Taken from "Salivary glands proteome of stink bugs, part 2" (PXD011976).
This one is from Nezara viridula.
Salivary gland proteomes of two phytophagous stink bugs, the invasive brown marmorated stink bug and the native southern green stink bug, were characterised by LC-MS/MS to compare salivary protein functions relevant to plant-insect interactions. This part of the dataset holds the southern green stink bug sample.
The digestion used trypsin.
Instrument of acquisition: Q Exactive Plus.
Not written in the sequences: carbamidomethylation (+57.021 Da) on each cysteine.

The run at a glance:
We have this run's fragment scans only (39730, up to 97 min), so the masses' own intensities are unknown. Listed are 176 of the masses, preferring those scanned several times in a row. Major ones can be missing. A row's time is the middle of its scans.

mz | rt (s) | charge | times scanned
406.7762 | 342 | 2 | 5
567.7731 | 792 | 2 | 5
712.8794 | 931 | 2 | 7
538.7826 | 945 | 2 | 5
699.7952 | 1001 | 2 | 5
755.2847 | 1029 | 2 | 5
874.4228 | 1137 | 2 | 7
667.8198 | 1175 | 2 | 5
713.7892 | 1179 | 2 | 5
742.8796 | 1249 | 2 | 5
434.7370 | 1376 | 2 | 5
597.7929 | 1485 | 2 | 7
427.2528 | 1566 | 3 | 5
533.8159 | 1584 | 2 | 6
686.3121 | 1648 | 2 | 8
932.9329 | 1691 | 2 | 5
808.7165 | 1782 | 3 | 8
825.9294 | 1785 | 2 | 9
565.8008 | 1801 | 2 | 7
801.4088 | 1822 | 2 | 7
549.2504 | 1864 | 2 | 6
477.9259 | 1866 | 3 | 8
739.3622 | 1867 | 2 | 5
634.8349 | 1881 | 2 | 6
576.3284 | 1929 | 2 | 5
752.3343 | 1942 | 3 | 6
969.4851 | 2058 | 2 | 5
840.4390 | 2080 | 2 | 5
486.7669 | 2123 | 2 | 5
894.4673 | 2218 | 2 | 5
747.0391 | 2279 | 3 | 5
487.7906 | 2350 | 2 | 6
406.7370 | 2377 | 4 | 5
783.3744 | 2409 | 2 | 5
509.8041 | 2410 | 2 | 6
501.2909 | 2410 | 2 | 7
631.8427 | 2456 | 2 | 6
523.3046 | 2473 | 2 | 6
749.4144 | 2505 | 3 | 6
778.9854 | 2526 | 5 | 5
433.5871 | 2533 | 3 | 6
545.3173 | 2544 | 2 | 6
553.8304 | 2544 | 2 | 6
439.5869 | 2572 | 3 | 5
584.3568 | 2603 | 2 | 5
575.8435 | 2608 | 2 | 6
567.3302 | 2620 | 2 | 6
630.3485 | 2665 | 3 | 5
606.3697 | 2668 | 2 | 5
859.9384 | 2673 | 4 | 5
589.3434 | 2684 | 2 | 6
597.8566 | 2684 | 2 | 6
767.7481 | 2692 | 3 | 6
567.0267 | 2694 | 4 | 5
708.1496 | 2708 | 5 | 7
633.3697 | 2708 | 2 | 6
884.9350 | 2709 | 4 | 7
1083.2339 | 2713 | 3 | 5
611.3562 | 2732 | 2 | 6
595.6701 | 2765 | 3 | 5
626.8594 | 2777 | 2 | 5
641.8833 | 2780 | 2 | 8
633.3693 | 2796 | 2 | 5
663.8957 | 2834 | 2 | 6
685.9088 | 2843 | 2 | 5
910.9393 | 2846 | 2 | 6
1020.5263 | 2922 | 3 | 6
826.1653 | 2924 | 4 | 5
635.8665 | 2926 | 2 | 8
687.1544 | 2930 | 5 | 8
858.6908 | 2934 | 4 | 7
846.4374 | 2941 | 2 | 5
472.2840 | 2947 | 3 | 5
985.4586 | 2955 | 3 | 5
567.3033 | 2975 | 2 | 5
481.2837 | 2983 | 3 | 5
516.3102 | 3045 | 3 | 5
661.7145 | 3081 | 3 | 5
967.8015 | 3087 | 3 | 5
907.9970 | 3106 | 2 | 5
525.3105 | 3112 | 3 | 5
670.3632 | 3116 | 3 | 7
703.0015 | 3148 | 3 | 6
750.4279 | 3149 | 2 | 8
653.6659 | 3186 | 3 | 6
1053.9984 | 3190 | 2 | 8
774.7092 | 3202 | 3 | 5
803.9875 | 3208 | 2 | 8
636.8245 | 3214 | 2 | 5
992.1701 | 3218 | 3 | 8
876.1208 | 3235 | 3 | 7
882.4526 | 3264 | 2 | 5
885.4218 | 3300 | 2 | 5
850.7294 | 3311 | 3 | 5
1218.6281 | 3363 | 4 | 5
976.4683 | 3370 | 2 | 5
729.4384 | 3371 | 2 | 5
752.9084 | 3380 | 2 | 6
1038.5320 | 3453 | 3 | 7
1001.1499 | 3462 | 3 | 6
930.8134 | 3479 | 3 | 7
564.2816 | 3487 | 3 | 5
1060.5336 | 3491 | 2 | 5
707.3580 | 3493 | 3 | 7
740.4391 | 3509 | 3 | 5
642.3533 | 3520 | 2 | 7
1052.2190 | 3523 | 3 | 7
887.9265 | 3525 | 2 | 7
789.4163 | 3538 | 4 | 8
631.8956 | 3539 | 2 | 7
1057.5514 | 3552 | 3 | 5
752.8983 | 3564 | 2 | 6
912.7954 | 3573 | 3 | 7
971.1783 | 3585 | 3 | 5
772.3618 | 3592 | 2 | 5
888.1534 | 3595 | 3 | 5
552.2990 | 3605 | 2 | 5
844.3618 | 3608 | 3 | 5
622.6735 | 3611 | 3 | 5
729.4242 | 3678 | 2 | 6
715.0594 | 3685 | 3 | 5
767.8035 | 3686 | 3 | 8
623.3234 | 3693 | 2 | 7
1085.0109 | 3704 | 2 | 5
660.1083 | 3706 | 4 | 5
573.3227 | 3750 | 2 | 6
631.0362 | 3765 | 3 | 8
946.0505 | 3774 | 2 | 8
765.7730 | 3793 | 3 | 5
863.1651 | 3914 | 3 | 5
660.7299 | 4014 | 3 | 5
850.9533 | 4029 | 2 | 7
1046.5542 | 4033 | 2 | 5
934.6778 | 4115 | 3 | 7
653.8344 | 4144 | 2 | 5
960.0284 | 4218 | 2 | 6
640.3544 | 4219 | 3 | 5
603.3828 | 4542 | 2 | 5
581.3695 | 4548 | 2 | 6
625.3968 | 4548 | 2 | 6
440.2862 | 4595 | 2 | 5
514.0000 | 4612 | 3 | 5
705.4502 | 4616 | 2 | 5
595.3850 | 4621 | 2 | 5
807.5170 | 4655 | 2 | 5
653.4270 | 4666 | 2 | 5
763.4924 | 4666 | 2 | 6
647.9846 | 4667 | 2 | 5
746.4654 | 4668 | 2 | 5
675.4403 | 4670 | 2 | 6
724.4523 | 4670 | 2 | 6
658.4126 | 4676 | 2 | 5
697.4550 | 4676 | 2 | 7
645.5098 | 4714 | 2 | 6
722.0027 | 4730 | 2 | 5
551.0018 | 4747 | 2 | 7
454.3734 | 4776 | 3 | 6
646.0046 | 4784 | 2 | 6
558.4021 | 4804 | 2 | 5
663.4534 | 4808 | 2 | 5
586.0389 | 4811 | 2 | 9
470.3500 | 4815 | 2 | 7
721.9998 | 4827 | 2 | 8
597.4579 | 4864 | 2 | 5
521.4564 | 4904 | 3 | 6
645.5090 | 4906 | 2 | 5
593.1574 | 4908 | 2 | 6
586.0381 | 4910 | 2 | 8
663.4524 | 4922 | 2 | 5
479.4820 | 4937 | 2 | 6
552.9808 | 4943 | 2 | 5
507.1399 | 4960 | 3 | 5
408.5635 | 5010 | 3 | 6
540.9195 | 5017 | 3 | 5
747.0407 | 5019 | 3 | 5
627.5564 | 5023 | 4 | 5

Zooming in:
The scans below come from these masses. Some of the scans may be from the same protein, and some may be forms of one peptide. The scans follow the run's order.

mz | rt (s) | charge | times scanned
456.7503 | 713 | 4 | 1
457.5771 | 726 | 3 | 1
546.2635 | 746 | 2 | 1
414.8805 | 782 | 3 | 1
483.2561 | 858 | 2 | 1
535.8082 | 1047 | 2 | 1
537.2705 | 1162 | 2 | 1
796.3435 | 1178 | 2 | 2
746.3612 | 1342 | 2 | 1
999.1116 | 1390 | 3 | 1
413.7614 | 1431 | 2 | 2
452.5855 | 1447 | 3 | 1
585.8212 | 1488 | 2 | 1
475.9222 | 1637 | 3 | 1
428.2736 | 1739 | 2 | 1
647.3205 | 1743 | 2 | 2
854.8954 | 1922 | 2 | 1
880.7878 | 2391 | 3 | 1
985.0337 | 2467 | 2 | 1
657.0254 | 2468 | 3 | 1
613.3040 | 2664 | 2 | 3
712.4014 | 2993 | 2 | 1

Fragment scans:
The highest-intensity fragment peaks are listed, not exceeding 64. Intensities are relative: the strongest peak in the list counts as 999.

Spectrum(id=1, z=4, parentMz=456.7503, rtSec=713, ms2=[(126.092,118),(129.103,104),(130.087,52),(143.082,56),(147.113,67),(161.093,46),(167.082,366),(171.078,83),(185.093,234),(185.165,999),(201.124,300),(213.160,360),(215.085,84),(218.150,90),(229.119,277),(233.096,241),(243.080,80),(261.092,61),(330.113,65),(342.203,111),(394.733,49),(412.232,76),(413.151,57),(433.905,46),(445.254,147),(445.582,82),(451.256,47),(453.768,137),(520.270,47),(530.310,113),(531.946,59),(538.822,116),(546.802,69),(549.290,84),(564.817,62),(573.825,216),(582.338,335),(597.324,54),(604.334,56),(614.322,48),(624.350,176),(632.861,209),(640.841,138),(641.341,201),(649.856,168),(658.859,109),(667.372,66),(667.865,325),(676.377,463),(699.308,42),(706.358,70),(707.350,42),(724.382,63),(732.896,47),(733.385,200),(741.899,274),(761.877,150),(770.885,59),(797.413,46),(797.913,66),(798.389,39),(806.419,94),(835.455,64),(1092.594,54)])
Suggested sequence: unknown

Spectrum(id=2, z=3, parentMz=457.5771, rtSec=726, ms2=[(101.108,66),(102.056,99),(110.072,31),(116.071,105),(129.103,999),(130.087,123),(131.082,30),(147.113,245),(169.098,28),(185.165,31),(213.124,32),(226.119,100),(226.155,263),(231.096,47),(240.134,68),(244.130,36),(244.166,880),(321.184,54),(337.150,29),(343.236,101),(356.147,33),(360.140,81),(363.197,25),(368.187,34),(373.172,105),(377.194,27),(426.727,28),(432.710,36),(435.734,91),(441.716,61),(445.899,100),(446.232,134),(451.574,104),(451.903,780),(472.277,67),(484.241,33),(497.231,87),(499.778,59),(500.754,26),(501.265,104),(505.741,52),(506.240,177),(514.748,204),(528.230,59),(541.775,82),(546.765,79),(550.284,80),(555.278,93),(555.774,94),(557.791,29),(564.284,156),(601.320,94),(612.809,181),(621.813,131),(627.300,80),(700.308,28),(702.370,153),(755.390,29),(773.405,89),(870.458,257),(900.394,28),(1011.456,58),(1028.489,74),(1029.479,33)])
Suggested sequence: KEDKPATEEVPK, 99%
Annotated peaks: y1 at 147.113, y2 at 244.166, y3 at 343.236, y4 at 472.277, y5 at 601.320, y6 at 702.370, y7 at 773.405, y8 at 870.458, y8^2+ at 435.734, y9^2+ at 499.778, y11^2+ at 621.813, b3 at 373.172, b4 at 501.265, b9 at 1028.489, b9^2+ at 514.748, b10^2+ at 564.284, b11^2+ at 612.809, y1-H2O at 129.103, y1-NH3 at 130.087, y2-H2O at 226.155, y7-H2O at 755.390, y8-H2O^2+ at 426.727, b2-H2O at 240.134, b3-NH3 at 356.147, b4-NH3 at 484.241, b7-NH3^2+ at 377.194, b8-NH3^2+ at 441.716, b9-NH3 at 1011.456, b9-H2O^2+ at 505.741, b9-NH3^2+ at 506.240, b10-H2O^2+ at 555.278, b10-NH3^2+ at 555.774, a1 at 101.108, precursor-H2O^3+ at 451.574, precursor-NH3^3+ at 451.903, internal-PA at 169.098, internal-TE at 231.096, internal-DK at 244.130, internal-TEE at 360.140, internal-PATEE at 528.230, internal-PATEEV at 627.300, Imm-E at 102.056

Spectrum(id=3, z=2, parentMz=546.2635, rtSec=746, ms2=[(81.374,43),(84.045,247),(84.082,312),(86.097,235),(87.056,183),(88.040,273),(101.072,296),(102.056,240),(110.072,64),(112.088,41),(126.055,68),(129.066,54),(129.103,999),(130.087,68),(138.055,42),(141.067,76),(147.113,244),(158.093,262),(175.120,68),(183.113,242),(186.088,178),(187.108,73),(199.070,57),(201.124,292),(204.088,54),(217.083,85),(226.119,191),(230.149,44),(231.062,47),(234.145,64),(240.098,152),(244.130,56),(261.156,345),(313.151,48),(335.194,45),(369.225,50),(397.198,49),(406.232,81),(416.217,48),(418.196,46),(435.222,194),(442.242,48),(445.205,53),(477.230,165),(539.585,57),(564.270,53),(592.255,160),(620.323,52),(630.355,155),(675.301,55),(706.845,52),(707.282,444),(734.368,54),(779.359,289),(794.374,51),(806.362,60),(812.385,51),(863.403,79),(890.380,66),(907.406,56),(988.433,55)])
Suggested sequence: EVENDVATSK, 90%
Annotated peaks: y1 at 147.113, y2 at 234.145, y3 at 335.194, y4 at 406.232, y6 at 620.323, y7 at 734.368, y8 at 863.403, y1-H2O at 129.103, y1-NH3 at 130.087, a1 at 102.056, a2 at 201.124, Imm-E-H2O at 84.045, Imm-K-NH3 at 84.082, Imm-N at 87.056, Imm-D at 88.040
Probable co-eluting peptide: QQIKDDTVDDSENK/3 at m/z 545.59, with y2 at 261.156, y4 at 477.230, y5 at 592.255, y6 at 707.282, y8 at 907.406

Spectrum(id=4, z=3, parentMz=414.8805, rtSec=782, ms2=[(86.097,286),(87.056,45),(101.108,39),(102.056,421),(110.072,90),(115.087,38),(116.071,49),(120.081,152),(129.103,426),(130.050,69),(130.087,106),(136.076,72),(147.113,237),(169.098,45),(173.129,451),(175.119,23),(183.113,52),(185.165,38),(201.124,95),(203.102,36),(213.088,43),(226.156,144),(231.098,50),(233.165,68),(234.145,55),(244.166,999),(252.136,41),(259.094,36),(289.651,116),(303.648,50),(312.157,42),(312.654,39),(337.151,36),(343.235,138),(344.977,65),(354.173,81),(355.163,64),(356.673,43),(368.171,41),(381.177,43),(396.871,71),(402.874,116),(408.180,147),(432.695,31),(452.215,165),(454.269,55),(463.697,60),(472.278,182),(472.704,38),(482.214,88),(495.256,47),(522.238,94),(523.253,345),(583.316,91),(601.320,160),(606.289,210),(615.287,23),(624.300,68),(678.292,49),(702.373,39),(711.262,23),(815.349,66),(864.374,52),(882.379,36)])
Against scan 2, the neutral mass is about 128.09 Da lighter. Recurring here: that scan's y1, y2, y3, y4, y5 and y6.
Suggested sequence: EDKPATEEVPK, 98%
Annotated peaks: y1 at 147.113, y2 at 244.166, y3 at 343.235, y4 at 472.278, y5 at 601.320, y6 at 702.373, y1-H2O at 129.103, y1-NH3 at 130.087, y2-H2O at 226.156, y4-H2O at 454.269, y5-H2O at 583.316, b3-H2O at 355.163, b4-H2O at 452.215, b5-H2O at 523.253, b6-H2O at 624.300, b6-H2O^2+ at 312.654, b8-H2O at 882.379, a1 at 102.056, internal-PA at 169.098, internal-TE-CO at 203.102, internal-TE-H2O at 213.088, internal-TE at 231.098, internal-EE at 259.094, Imm-K at 101.108

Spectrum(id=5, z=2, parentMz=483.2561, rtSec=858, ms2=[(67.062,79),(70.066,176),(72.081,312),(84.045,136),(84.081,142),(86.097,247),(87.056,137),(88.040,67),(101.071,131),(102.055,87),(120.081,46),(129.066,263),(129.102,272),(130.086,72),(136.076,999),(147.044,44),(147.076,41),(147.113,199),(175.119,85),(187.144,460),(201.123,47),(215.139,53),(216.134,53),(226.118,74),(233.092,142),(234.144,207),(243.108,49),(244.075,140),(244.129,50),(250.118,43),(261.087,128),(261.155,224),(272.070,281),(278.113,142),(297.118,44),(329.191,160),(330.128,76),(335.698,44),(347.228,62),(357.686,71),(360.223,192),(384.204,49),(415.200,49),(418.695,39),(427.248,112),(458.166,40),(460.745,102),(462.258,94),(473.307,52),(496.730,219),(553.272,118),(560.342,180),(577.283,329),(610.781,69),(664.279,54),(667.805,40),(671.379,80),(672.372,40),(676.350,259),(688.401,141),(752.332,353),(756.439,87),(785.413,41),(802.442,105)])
Suggested sequence: YNQSIVNK, 99%
Annotated peaks: y1 at 147.113, y2 at 261.155, y3 at 360.223, y4 at 473.307, y5 at 560.342, y6 at 688.401, y7 at 802.442, b2 at 278.113, y1-H2O at 129.102, y1-NH3 at 130.086, y2-NH3 at 244.129, y6-NH3 at 671.379, y6-H2O^2+ at 335.698, y7-NH3 at 785.413, b2-NH3 at 261.087, a2 at 250.118, Imm-V at 72.081, Imm-Q-NH3 at 84.045, Imm-K-NH3 at 84.081, Imm-L/I at 86.097, Imm-N at 87.056, Imm-Q at 101.071, Imm-Y at 136.076

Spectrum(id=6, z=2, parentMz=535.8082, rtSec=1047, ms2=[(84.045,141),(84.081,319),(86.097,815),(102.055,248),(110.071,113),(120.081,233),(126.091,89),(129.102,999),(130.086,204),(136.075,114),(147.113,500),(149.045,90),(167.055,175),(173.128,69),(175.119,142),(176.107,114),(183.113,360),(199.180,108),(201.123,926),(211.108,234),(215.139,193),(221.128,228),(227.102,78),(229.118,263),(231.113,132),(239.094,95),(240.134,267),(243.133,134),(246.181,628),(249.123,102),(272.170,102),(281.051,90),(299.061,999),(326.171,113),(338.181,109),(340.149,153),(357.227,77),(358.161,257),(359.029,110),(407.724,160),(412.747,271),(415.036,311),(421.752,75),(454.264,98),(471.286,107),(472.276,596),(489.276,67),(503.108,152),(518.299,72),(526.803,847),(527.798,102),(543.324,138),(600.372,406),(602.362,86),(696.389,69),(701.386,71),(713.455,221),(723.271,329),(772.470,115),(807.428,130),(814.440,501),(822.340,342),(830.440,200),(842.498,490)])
Suggested sequence: EVEIKPEVK, 99%
Annotated peaks: y1 at 147.113, y2 at 246.181, y4 at 472.276, y5 at 600.372, y6 at 713.455, y6^2+ at 357.227, y7 at 842.498, y7^2+ at 421.752, y8^2+ at 471.286, b2 at 229.118, b3 at 358.161, b6 at 696.389, y1-H2O at 129.102, y1-NH3 at 130.086, y4-H2O at 454.264, y7-H2O^2+ at 412.747, b2-H2O at 211.108, b3-H2O at 340.149, b7-H2O at 807.428, a1 at 102.055, a2 at 201.123, precursor-H2O^2+ at 526.803, internal-EI-CO at 215.139, internal-PE at 227.102, internal-EI at 243.133, internal-PEV at 326.171, Imm-E-H2O at 84.045, Imm-K-NH3 at 84.081, Imm-L/I at 86.097

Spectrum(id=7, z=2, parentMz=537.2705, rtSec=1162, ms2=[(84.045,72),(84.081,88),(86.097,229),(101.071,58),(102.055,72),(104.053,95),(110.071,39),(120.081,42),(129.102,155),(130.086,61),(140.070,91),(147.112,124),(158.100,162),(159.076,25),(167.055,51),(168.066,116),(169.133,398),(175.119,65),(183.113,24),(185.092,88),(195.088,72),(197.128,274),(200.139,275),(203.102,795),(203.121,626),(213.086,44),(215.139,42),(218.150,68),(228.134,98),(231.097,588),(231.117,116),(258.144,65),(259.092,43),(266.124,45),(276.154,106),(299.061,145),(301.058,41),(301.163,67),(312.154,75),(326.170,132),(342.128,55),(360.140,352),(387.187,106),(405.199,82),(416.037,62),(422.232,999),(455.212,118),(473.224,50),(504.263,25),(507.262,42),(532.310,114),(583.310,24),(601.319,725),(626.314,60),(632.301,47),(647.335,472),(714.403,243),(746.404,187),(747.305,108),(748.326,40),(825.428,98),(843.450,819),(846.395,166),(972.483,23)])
Suggested sequence: TEELPVEEK, 99%
Annotated peaks: y1 at 147.112, y2 at 276.154, y3 at 405.199, y4 at 504.263, y5 at 601.319, y5^2+ at 301.163, y6 at 714.403, y7 at 843.450, y7^2+ at 422.232, y8 at 972.483, b2 at 231.097, b3 at 360.140, b4 at 473.224, y1-H2O at 129.102, y1-NH3 at 130.086, y2-H2O at 258.144, y3-H2O at 387.187, y5-H2O at 583.310, y7-H2O at 825.428, b2-H2O at 213.086, b3-H2O at 342.128, b4-H2O at 455.212, a2 at 203.102, internal-PV-CO at 169.133, internal-PV at 197.128, internal-EE at 259.092, internal-PVE at 326.170, Imm-E-H2O at 84.045, Imm-K-NH3 at 84.081, Imm-L/I at 86.097, Imm-E at 102.055

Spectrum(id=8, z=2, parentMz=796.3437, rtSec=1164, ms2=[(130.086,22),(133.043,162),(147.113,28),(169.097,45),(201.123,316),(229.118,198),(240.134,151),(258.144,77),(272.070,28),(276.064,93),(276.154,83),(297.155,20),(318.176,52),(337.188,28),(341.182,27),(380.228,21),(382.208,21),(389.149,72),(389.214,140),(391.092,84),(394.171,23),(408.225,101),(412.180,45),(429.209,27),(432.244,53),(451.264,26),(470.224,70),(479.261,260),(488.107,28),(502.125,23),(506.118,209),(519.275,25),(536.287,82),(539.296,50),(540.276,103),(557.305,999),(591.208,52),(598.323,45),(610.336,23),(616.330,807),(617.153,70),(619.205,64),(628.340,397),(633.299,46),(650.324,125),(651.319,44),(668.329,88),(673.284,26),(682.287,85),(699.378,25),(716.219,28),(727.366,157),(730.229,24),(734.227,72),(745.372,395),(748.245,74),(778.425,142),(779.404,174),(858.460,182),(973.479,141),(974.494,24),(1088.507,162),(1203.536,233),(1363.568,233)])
Suggested sequence: VECDDDIEPSGVEK, 99%
Annotated peaks: y1 at 147.113, y2 at 276.154, y4 at 432.244, y5 at 519.275, y6 at 616.330, y7 at 745.372, y8 at 858.460, y9 at 973.479, y10 at 1088.507, y11 at 1203.536, y12 at 1363.568, y12^2+ at 682.287, b2 at 229.118, b3 at 389.149, b5 at 619.205, b6 at 734.227, y1-NH3 at 130.086, y2-H2O at 258.144, y6-H2O at 598.323, y7-H2O at 727.366, y12-H2O^2+ at 673.284, b6-H2O at 716.219, a2 at 201.123, a5 at 591.208, internal-CD at 276.064, internal-PSGV at 341.182, internal-CDD at 391.092, internal-PSGVE at 470.224, internal-CDDD at 506.118, Imm-C(cam) at 133.043

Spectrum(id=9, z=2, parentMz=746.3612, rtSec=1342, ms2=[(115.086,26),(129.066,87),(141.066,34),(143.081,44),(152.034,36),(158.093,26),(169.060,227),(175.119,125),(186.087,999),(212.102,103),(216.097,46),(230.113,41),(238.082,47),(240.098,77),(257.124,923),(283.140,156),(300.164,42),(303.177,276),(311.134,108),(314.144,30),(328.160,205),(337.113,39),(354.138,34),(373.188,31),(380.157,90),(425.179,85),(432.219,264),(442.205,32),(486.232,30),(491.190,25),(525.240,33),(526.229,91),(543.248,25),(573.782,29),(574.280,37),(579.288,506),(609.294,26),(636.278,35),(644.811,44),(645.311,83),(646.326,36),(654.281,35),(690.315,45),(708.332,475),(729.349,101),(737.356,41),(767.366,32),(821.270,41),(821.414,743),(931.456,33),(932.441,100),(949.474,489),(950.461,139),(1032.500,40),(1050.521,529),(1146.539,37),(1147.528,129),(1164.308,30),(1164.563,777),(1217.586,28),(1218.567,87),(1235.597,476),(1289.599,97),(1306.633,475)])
Suggested sequence: GQAANTQLEFEQR, 99%
Annotated peaks: y1 at 175.119, y2 at 303.177, y3 at 432.219, y4 at 579.288, y5 at 708.332, y6 at 821.414, y7 at 949.474, y8 at 1050.521, y9 at 1164.563, y10 at 1235.597, y11 at 1306.633, b2 at 186.087, b3 at 257.124, b4 at 328.160, b5 at 442.205, b6 at 543.248, y5-H2O at 690.315, y7-H2O at 931.456, y7-NH3 at 932.441, y8-H2O at 1032.500, y9-NH3 at 1147.528, y9-H2O^2+ at 573.782, y10-H2O at 1217.586, y10-NH3 at 1218.567, y10-H2O^2+ at 609.294, y11-NH3 at 1289.599, y11-H2O^2+ at 644.811, y11-NH3^2+ at 645.311, b2-NH3 at 169.060, b3-NH3 at 240.098, b4-NH3 at 311.134, b5-NH3 at 425.179, b6-H2O at 525.240, b6-NH3 at 526.229, b7-NH3 at 654.281, b8-NH3 at 767.366, a2 at 158.093, a4 at 300.164, precursor-H2O^2+ at 737.356, internal-AA-CO at 115.086, internal-AA at 143.081, internal-TQ-H2O at 212.102, internal-NT at 216.097, internal-TQ at 230.113, y9-H2O^2+ M+1 at 574.280

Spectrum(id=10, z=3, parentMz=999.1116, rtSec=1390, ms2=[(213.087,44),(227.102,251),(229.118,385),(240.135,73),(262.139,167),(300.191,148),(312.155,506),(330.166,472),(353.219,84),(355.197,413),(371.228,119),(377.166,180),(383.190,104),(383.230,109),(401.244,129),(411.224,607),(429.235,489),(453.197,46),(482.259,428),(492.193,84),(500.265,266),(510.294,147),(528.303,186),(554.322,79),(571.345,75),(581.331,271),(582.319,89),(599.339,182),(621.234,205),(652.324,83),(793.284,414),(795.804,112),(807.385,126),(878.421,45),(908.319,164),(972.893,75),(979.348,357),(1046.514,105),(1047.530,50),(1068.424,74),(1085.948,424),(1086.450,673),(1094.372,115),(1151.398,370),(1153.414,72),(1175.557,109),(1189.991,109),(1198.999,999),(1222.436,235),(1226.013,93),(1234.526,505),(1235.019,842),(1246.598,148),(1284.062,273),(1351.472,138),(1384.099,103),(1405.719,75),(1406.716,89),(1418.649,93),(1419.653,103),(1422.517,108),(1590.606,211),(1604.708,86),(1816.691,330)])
Suggested sequence: VETVVAPEPEKPEPAAEAGDADGDEDDDK, 99%
Annotated peaks: y2 at 262.139, y3 at 377.166, y4 at 492.193, y5 at 621.234, y7 at 793.284, y8 at 908.319, y9 at 979.348, y10 at 1094.372, y11 at 1151.398, y12 at 1222.436, y13 at 1351.472, y14 at 1422.517, y16 at 1590.606, y16^2+ at 795.804, y18 at 1816.691, y19^2+ at 972.893, y21^2+ at 1085.948, y23^2+ at 1198.999, y24^2+ at 1234.526, y25^2+ at 1284.062, y27^2+ at 1384.099, b2 at 229.118, b3 at 330.166, b4 at 429.235, b5 at 528.303, b6 at 599.339, b13 at 1405.719, y23-H2O^2+ at 1189.991, y24-NH3^2+ at 1226.013, b3-H2O at 312.155, b4-H2O at 411.224, b5-H2O at 510.294, b6-H2O at 581.331, a6 at 571.345, internal-PE at 227.102, internal-PAA at 240.135, internal-TVV at 300.191, internal-PEK at 355.197, internal-TVVA at 371.228, internal-PEPE at 453.197, y21^2+ M+1 at 1086.450, y24^2+ M+1 at 1235.019, b13 M+1 at 1406.716

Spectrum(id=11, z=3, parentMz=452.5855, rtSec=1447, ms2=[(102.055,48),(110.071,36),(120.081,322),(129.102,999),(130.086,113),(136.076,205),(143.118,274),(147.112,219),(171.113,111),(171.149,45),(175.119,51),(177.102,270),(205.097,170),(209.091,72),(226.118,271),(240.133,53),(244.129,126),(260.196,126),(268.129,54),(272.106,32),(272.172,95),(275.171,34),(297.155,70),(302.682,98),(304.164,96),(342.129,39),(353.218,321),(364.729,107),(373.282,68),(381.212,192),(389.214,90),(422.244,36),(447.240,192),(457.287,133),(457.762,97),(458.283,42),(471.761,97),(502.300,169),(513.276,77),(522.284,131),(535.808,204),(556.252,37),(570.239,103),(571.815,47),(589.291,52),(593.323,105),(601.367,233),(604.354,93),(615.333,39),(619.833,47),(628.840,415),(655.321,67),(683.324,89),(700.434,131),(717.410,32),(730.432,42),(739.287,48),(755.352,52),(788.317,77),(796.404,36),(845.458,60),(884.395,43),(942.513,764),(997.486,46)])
Suggested sequence: VADKPDEVEILK, 99%
Annotated peaks: y1 at 147.112, y2 at 260.196, y3 at 373.282, y6 at 730.432, y7 at 845.458, y8 at 942.513, y8^2+ at 471.761, y9^2+ at 535.808, y10^2+ at 593.323, y11^2+ at 628.840, b2 at 171.113, b7 at 755.352, y1-H2O at 129.102, y1-NH3 at 130.086, y11-H2O^2+ at 619.833, b3-H2O at 268.129, a2 at 143.118, internal-PDE at 342.129, internal-PDEVE at 570.239, internal-PDEVEI at 683.324, Imm-E at 102.055

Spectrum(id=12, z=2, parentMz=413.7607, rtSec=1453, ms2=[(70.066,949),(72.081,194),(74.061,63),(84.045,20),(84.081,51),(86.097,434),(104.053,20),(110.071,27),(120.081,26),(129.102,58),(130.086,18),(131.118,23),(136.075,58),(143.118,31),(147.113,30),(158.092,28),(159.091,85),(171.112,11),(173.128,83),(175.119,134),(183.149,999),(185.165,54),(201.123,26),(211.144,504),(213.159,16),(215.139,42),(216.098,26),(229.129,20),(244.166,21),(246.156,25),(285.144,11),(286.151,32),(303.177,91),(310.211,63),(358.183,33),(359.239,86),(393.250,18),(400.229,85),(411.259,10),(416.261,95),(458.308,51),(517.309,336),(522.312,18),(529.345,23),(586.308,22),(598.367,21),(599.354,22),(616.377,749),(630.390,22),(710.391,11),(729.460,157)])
Suggested sequence: PIVTLGAR, 90%
Annotated peaks: y1 at 175.119, y2 at 246.156, y3 at 303.177, y4 at 416.261, y5 at 517.309, y6 at 616.377, y7 at 729.460, b2 at 211.144, b3 at 310.211, b4 at 411.259, y1-NH3 at 158.092, y2-NH3 at 229.129, y3-NH3 at 286.151, y6-H2O at 598.367, y6-NH3 at 599.354, b4-H2O at 393.250, a2 at 183.149, internal-LG-CO at 143.118, internal-LG at 171.112, internal-VT-CO at 173.128, internal-IV-CO at 185.165, internal-VT at 201.123, internal-IV at 213.159, internal-TL at 215.139, Imm-P at 70.066, Imm-V at 72.081, Imm-T at 74.061, Imm-L/I at 86.097

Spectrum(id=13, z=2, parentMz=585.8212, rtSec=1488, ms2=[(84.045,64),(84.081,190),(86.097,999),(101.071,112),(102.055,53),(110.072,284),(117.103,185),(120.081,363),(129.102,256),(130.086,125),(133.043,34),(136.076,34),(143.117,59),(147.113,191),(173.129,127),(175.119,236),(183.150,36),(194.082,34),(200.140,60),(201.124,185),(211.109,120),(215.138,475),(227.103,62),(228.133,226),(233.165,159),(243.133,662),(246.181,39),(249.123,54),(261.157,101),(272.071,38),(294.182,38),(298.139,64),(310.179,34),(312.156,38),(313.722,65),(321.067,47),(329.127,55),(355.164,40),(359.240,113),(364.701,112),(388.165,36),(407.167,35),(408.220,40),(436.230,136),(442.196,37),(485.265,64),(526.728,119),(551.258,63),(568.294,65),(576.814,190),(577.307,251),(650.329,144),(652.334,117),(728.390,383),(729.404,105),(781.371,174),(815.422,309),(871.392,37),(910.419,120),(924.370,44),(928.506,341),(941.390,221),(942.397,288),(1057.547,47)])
Suggested sequence: IEISPEQINK, 90%
Annotated peaks: y1 at 147.113, y2 at 261.157, y6 at 728.390, y6^2+ at 364.701, y7 at 815.422, y7^2+ at 408.220, y8 at 928.506, y9 at 1057.547, b2 at 243.133, y1-H2O at 129.102, y1-NH3 at 130.086, y4-NH3 at 485.265, a2 at 215.138, precursor-H2O^2+ at 576.814, precursor-NH3^2+ at 577.307, internal-IS-CO at 173.129, internal-IS at 201.124, internal-PE at 227.103, Imm-E-H2O at 84.045, Imm-K-NH3 at 84.081, Imm-L/I at 86.097, Imm-Q at 101.071, Imm-E at 102.055
Probable co-eluting peptide: VQCMVDNFR/2 at m/z 584.77, with y1 at 175.119, b2 at 228.133, b3 at 388.165, y3 at 436.230, y4 at 551.258, y7 at 941.390

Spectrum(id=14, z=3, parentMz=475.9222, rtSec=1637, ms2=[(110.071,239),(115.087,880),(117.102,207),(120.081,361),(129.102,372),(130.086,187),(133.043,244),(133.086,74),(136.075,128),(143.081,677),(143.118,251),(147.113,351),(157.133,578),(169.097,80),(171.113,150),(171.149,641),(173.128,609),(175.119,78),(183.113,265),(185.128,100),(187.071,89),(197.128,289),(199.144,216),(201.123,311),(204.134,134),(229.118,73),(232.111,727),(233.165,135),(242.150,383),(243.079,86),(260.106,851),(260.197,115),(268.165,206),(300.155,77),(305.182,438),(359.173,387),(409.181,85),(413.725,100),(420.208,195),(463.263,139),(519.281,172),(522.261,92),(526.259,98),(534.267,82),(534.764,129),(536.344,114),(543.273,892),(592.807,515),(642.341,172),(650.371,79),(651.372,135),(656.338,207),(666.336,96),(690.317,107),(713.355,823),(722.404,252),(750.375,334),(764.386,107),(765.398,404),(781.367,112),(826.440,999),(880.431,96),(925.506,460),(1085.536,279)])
Suggested sequence: AAVVCVLGHVDTGK, 99%
Annotated peaks: y1 at 147.113, y2 at 204.134, y3 at 305.182, y4 at 420.208, y5 at 519.281, y6 at 656.338, y7 at 713.355, y8 at 826.440, y8^2+ at 413.725, y9 at 925.506, y9^2+ at 463.263, y10 at 1085.536, y10^2+ at 543.273, y11^2+ at 592.807, y12^2+ at 642.341, b2 at 143.081, b3 at 242.150, y1-H2O at 129.102, y1-NH3 at 130.086, y10-H2O^2+ at 534.267, y10-NH3^2+ at 534.764, a2 at 115.087, internal-AV-CO at 143.118, internal-AV at 171.113, internal-VV-CO at 171.149, internal-VV at 199.144, internal-VC-CO at 232.111, internal-VC at 260.106, internal-VVC at 359.173, internal-GHVD at 409.181, Imm-H at 110.071, Imm-C(cam) at 133.043

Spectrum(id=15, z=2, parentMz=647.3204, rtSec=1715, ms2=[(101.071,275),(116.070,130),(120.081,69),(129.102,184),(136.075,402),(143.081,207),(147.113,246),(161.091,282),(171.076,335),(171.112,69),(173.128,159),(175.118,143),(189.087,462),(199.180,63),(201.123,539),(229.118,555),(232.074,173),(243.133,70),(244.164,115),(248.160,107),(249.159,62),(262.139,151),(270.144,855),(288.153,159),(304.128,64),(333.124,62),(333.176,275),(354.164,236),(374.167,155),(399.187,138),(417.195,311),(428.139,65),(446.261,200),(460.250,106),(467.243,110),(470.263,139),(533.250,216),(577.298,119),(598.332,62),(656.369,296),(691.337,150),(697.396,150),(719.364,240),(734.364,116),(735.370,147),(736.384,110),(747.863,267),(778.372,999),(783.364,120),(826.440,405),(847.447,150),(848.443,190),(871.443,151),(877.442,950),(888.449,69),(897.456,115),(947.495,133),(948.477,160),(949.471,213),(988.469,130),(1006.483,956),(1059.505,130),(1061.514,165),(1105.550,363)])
Suggested sequence: STVEVSNMLADK, 99%
Annotated peaks: y1 at 147.113, y2 at 262.139, y3 at 333.176, y4 at 446.261, y5 at 577.298, y6 at 691.337, y7 at 778.372, y8 at 877.442, y9 at 1006.483, y10 at 1105.550, b2 at 189.087, b3 at 288.153, b4 at 417.195, y1-H2O at 129.102, y9-H2O at 988.469, b2-H2O at 171.076, b3-H2O at 270.144, b4-H2O at 399.187, a2 at 161.091, internal-TV-CO at 173.128, internal-TV at 201.123, internal-VE at 229.118, internal-SNM at 333.124

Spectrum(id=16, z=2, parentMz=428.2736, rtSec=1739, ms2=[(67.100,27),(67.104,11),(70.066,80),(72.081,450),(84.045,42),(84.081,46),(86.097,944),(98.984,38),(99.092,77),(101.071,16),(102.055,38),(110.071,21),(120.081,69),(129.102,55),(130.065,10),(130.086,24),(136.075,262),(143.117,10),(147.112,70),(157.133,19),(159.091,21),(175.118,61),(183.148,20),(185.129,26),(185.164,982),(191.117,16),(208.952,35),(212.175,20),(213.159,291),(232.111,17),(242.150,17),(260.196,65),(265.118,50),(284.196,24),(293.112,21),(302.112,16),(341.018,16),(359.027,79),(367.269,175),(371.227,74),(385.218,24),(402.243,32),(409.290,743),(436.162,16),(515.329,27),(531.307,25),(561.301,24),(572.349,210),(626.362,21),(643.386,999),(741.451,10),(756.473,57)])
Suggested sequence: VIAGLNLR, 99%
Annotated peaks: y1 at 175.118, y3 at 402.243, y4 at 515.329, y5 at 572.349, y6 at 643.386, y7 at 756.473, b2 at 213.159, b3 at 284.196, y3-NH3 at 385.218, y6-NH3 at 626.362, a2 at 185.164, internal-IA-CO at 157.133, internal-IA at 185.129, internal-IAG at 242.150, Imm-V at 72.081, Imm-L/I at 86.097

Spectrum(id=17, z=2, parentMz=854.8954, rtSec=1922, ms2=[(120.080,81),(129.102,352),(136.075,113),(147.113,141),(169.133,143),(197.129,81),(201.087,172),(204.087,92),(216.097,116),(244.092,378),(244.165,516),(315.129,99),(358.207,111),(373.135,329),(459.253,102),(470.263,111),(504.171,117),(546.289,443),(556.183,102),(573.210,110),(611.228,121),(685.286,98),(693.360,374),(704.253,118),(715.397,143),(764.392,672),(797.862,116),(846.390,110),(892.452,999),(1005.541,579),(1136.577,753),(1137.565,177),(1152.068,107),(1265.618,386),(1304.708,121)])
Suggested sequence: AENEEMIQAFSTNPK, 99%
Annotated peaks: y1 at 147.113, y2 at 244.165, y3 at 358.207, y4 at 459.253, y5 at 546.289, y6 at 693.360, y7 at 764.392, y8 at 892.452, y9 at 1005.541, y10 at 1136.577, y11 at 1265.618, b2 at 201.087, b3 at 315.129, b5 at 573.210, b6 at 704.253, y1-H2O at 129.102, b5-NH3 at 556.183, precursor-NH3^2+ at 846.390, internal-TN at 216.097, internal-EN at 244.092, internal-ENE at 373.135, Imm-F at 120.080

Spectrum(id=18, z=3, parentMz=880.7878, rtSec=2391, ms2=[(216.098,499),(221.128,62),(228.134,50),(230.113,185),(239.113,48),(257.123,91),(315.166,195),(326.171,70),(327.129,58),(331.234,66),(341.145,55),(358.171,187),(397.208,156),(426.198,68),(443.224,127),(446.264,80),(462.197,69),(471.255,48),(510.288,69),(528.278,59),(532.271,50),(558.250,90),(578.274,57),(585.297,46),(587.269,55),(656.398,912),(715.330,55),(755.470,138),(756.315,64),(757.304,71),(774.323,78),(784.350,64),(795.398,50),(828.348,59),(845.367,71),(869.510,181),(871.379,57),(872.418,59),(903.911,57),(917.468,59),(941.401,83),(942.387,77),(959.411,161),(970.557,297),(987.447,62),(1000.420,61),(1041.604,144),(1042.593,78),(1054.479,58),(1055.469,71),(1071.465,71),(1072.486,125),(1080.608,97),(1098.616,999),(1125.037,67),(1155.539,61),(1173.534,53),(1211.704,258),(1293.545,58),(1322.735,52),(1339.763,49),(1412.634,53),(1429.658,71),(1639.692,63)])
Suggested sequence: TNVQDSEAGGITQQIGATNVPIDAIK, 99%
Annotated peaks: y3 at 331.234, y4 at 446.264, y6 at 656.398, y7 at 755.470, y8 at 869.510, y9 at 970.557, y10 at 1041.604, y11 at 1098.616, y12 at 1211.704, y13 at 1339.763, b2 at 216.098, b3 at 315.166, b4 at 443.224, b5 at 558.250, b7 at 774.323, b8 at 845.367, b10 at 959.411, b11 at 1072.486, b12 at 1173.534, b14 at 1429.658, y11-H2O at 1080.608, y13-NH3 at 1322.735, b4-NH3 at 426.198, b7-H2O at 756.315, b7-NH3 at 757.304, b8-NH3 at 828.348, b10-H2O at 941.401, b10-NH3 at 942.387, b11-H2O at 1054.479, b11-NH3 at 1055.469, b12-H2O at 1155.539, b14-NH3 at 1412.634, internal-VQ at 228.134, internal-TQ at 230.113, internal-QQ at 257.123, internal-PID at 326.171, internal-TQQ at 358.171, internal-PIDA at 397.208, internal-ITQQ at 471.255

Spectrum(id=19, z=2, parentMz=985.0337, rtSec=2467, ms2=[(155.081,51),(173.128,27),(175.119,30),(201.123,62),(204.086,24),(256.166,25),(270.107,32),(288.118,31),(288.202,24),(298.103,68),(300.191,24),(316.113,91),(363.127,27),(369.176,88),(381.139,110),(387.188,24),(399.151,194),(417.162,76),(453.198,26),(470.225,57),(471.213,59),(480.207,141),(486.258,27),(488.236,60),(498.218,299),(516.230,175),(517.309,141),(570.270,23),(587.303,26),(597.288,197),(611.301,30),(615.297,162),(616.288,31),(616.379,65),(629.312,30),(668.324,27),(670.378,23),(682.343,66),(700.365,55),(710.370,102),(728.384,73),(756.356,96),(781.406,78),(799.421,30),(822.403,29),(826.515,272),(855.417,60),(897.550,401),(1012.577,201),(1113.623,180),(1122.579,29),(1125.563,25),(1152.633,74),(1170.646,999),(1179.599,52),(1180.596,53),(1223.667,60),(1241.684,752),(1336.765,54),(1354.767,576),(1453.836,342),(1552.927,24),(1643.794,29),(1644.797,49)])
Suggested sequence: EGETVVLAGTDAPIVTQIR, 99%
Annotated peaks: y1 at 175.119, y2 at 288.202, y4 at 517.309, y5 at 616.379, y7 at 826.515, y8 at 897.550, y9 at 1012.577, y10 at 1113.623, y11 at 1170.646, y12 at 1241.684, y13 at 1354.767, y14 at 1453.836, b3 at 316.113, b4 at 417.162, b5 at 516.230, b6 at 615.297, b7 at 728.384, b8 at 799.421, y11-H2O at 1152.633, y12-H2O at 1223.667, y13-H2O at 1336.765, b3-H2O at 298.103, b4-H2O at 399.151, b5-H2O at 498.218, b6-H2O at 597.288, b7-H2O at 710.370, b8-H2O at 781.406, a3 at 288.118, a5 at 488.236, a6 at 587.303, internal-TV-CO at 173.128, internal-TV at 201.123, internal-TVV at 300.191, internal-GETV at 387.188

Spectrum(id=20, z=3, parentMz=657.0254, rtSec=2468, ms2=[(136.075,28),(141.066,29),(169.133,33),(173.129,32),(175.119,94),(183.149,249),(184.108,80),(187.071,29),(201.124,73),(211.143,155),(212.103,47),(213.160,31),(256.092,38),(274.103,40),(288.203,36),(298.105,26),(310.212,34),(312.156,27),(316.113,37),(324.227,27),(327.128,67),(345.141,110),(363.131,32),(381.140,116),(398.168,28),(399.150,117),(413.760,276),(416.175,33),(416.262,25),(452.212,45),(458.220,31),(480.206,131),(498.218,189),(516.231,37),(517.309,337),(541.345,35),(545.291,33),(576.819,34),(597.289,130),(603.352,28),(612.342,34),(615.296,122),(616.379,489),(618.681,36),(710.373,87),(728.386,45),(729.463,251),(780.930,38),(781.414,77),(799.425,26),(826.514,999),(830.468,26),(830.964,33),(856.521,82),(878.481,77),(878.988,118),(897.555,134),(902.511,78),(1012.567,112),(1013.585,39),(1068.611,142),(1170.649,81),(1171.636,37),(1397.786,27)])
The same neutral mass as scan 19, in a different charge state and at about the same time. The peaks in common include scan 19's y1, y2, y4, y5, y7, y8, y9 and y11.
Suggested sequence: EGETVVLAGTDAPIVTQIR, 99%
Annotated peaks: y1 at 175.119, y2 at 288.203, y3 at 416.262, y4 at 517.309, y5 at 616.379, y6 at 729.463, y7 at 826.514, y7^2+ at 413.760, y8 at 897.555, y9 at 1012.567, y11 at 1170.649, b2 at 187.071, b3 at 316.113, b5 at 516.231, b6 at 615.296, b7 at 728.386, b8 at 799.425, y11-H2O^2+ at 576.819, y12-H2O^2+ at 612.342, b3-H2O at 298.105, b4-H2O at 399.150, b5-H2O at 498.218, b6-H2O at 597.289, b7-H2O at 710.373, b8-H2O at 781.414, internal-TV-CO at 173.129, internal-PI-CO at 183.149, internal-TV at 201.124, internal-PI at 211.143, internal-VL at 213.160, internal-GTD-H2O at 256.092, internal-GTD at 274.103, internal-PIV at 310.212, internal-AGTD at 345.141

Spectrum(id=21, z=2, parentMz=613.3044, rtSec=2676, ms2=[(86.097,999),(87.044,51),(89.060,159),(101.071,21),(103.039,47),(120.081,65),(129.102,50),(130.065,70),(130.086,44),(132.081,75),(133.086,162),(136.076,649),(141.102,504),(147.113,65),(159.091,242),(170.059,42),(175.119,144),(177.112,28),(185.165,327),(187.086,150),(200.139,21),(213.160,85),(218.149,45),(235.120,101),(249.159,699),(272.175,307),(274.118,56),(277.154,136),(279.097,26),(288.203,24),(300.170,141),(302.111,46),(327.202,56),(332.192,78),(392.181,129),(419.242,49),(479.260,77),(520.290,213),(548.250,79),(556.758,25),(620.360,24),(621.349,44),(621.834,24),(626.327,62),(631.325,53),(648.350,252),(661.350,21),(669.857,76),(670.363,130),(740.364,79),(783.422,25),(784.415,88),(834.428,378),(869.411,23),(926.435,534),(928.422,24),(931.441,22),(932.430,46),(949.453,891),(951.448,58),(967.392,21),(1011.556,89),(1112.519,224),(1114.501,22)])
Suggested sequence: LYDWQTMLR, 99%
Annotated peaks: y1 at 175.119, y2 at 288.203, y3 at 419.242, y4 at 520.290, y5 at 648.350, y6 at 834.428, y7 at 949.453, y8 at 1112.519, y8^2+ at 556.758, b2 at 277.154, b3 at 392.181, y5-NH3 at 631.325, y7-H2O at 931.441, y7-NH3 at 932.430, y8-NH3^2+ at 548.250, a2 at 249.159, internal-DW-CO at 274.118, internal-YD at 279.097, internal-DW at 302.111, Imm-L/I at 86.097, Imm-Q at 101.071, Imm-Y at 136.076, Imm-W at 159.091

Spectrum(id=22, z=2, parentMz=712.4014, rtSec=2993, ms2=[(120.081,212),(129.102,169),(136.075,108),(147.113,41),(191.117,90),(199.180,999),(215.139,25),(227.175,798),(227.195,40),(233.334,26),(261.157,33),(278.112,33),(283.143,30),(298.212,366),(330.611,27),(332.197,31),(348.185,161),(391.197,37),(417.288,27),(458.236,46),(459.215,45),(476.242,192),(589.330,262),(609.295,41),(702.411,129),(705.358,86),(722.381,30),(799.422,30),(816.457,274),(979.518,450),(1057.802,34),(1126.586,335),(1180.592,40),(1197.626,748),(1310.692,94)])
Suggested sequence: ILAFYNLLQSNK, 99%
Annotated peaks: y1 at 147.113, y2 at 261.157, y3 at 348.185, y4 at 476.242, y5 at 589.330, y6 at 702.411, y7 at 816.457, y8 at 979.518, y9 at 1126.586, y10 at 1197.626, y11 at 1310.692, b2 at 227.175, b3 at 298.212, b6 at 722.381, y1-H2O at 129.102, y4-H2O at 458.236, y4-NH3 at 459.215, y7-NH3 at 799.422, y10-NH3 at 1180.592, b6-NH3 at 705.358, a2 at 199.180, internal-YN at 278.112, internal-LAF at 332.197, internal-YNL at 391.197, Imm-F at 120.081, Imm-Y at 136.075

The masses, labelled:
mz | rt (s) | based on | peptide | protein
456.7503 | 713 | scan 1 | unlabelled | -
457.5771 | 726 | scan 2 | KEDKPATEEVPK | Tr-type G domain-containing protein (A0A9P0HEW7)
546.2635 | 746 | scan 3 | EVENDVATSK | Tr-type G domain-containing protein (A0A9P0HEW7)
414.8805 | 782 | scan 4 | EDKPATEEVPK | Tr-type G domain-containing protein (A0A9P0HEW7)
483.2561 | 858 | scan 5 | YNQSIVNK | RNase III domain-containing protein (A0A9P0HHM4)
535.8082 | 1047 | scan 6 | EVEIKPEVK | Tr-type G domain-containing protein (A0A9P0HEW7)
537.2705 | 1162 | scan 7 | TEELPVEEK | Tr-type G domain-containing protein (A0A9P0HEW7)
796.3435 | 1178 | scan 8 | VECDDDIEPSGVEK | Tr-type G domain-containing protein (A0A9P0HEW7)
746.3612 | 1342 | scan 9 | GQAANTQLEFEQR | Tr-type G domain-containing protein (A0A9P0HEW7)
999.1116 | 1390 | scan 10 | VETVVAPEPEKPEPAAEAGDADGDEDDDK | Tr-type G domain-containing protein (A0A9P0HEW7)
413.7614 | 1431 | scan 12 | PIVTLGAR | -
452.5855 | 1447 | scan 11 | VADKPDEVEILK | Tr-type G domain-containing protein (A0A9P0HEW7)
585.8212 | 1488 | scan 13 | IEISPEQINK | RNase III domain-containing protein (A0A9P0HHM4)
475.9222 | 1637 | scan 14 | AAVVCVLGHVDTGK | Tr-type G domain-containing protein (A0A9P0HEW7)
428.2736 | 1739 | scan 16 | VIAGLNLR | Tr-type G domain-containing protein (A0A9P0HEW7)
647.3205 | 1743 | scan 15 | STVEVSNMLADK | RNase III domain-containing protein (A0A9P0HHM4)
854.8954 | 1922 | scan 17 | AENEEMIQAFSTNPK | RNase III domain-containing protein (A0A9P0HHM4)
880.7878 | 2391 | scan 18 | TNVQDSEAGGITQQIGATNVPIDAIK | Tr-type G domain-containing protein (A0A9P0HEW7)
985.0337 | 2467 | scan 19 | EGETVVLAGTDAPIVTQIR | Tr-type G domain-containing protein (A0A9P0HEW7)
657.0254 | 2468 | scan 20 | EGETVVLAGTDAPIVTQIR | Tr-type G domain-containing protein (A0A9P0HEW7)
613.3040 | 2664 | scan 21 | LYDWQTMLR | Tr-type G domain-containing protein (A0A9P0HEW7)
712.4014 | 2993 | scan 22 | ILAFYNLLQSNK | RNase III domain-containing protein (A0A9P0HHM4)

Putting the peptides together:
- Scans 2, 3, 4, 6, 7, 8, 9, 10, 11, 14, 16, 18, 19, 20 and 21: 14 peptides of Tr-type G domain-containing protein (NEZAVI_LOCUS9804, A0A9P0HEW7). These scans cover residues 10-33, 216-224, 267-275, 357-385, 523-534, 667-680, 690-715, 797-805, 814-826, 864-882 and 921-940 of its 973 residues.
- Scans 5, 13, 15, 17 and 22: 5 peptides of RNase III domain-containing protein (NEZAVI_LOCUS11439, A0A9P0HHM4). These scans cover residues 227-241, 749-760, 931-938, 1056-1067 and 1108-1117 of its 1641 residues.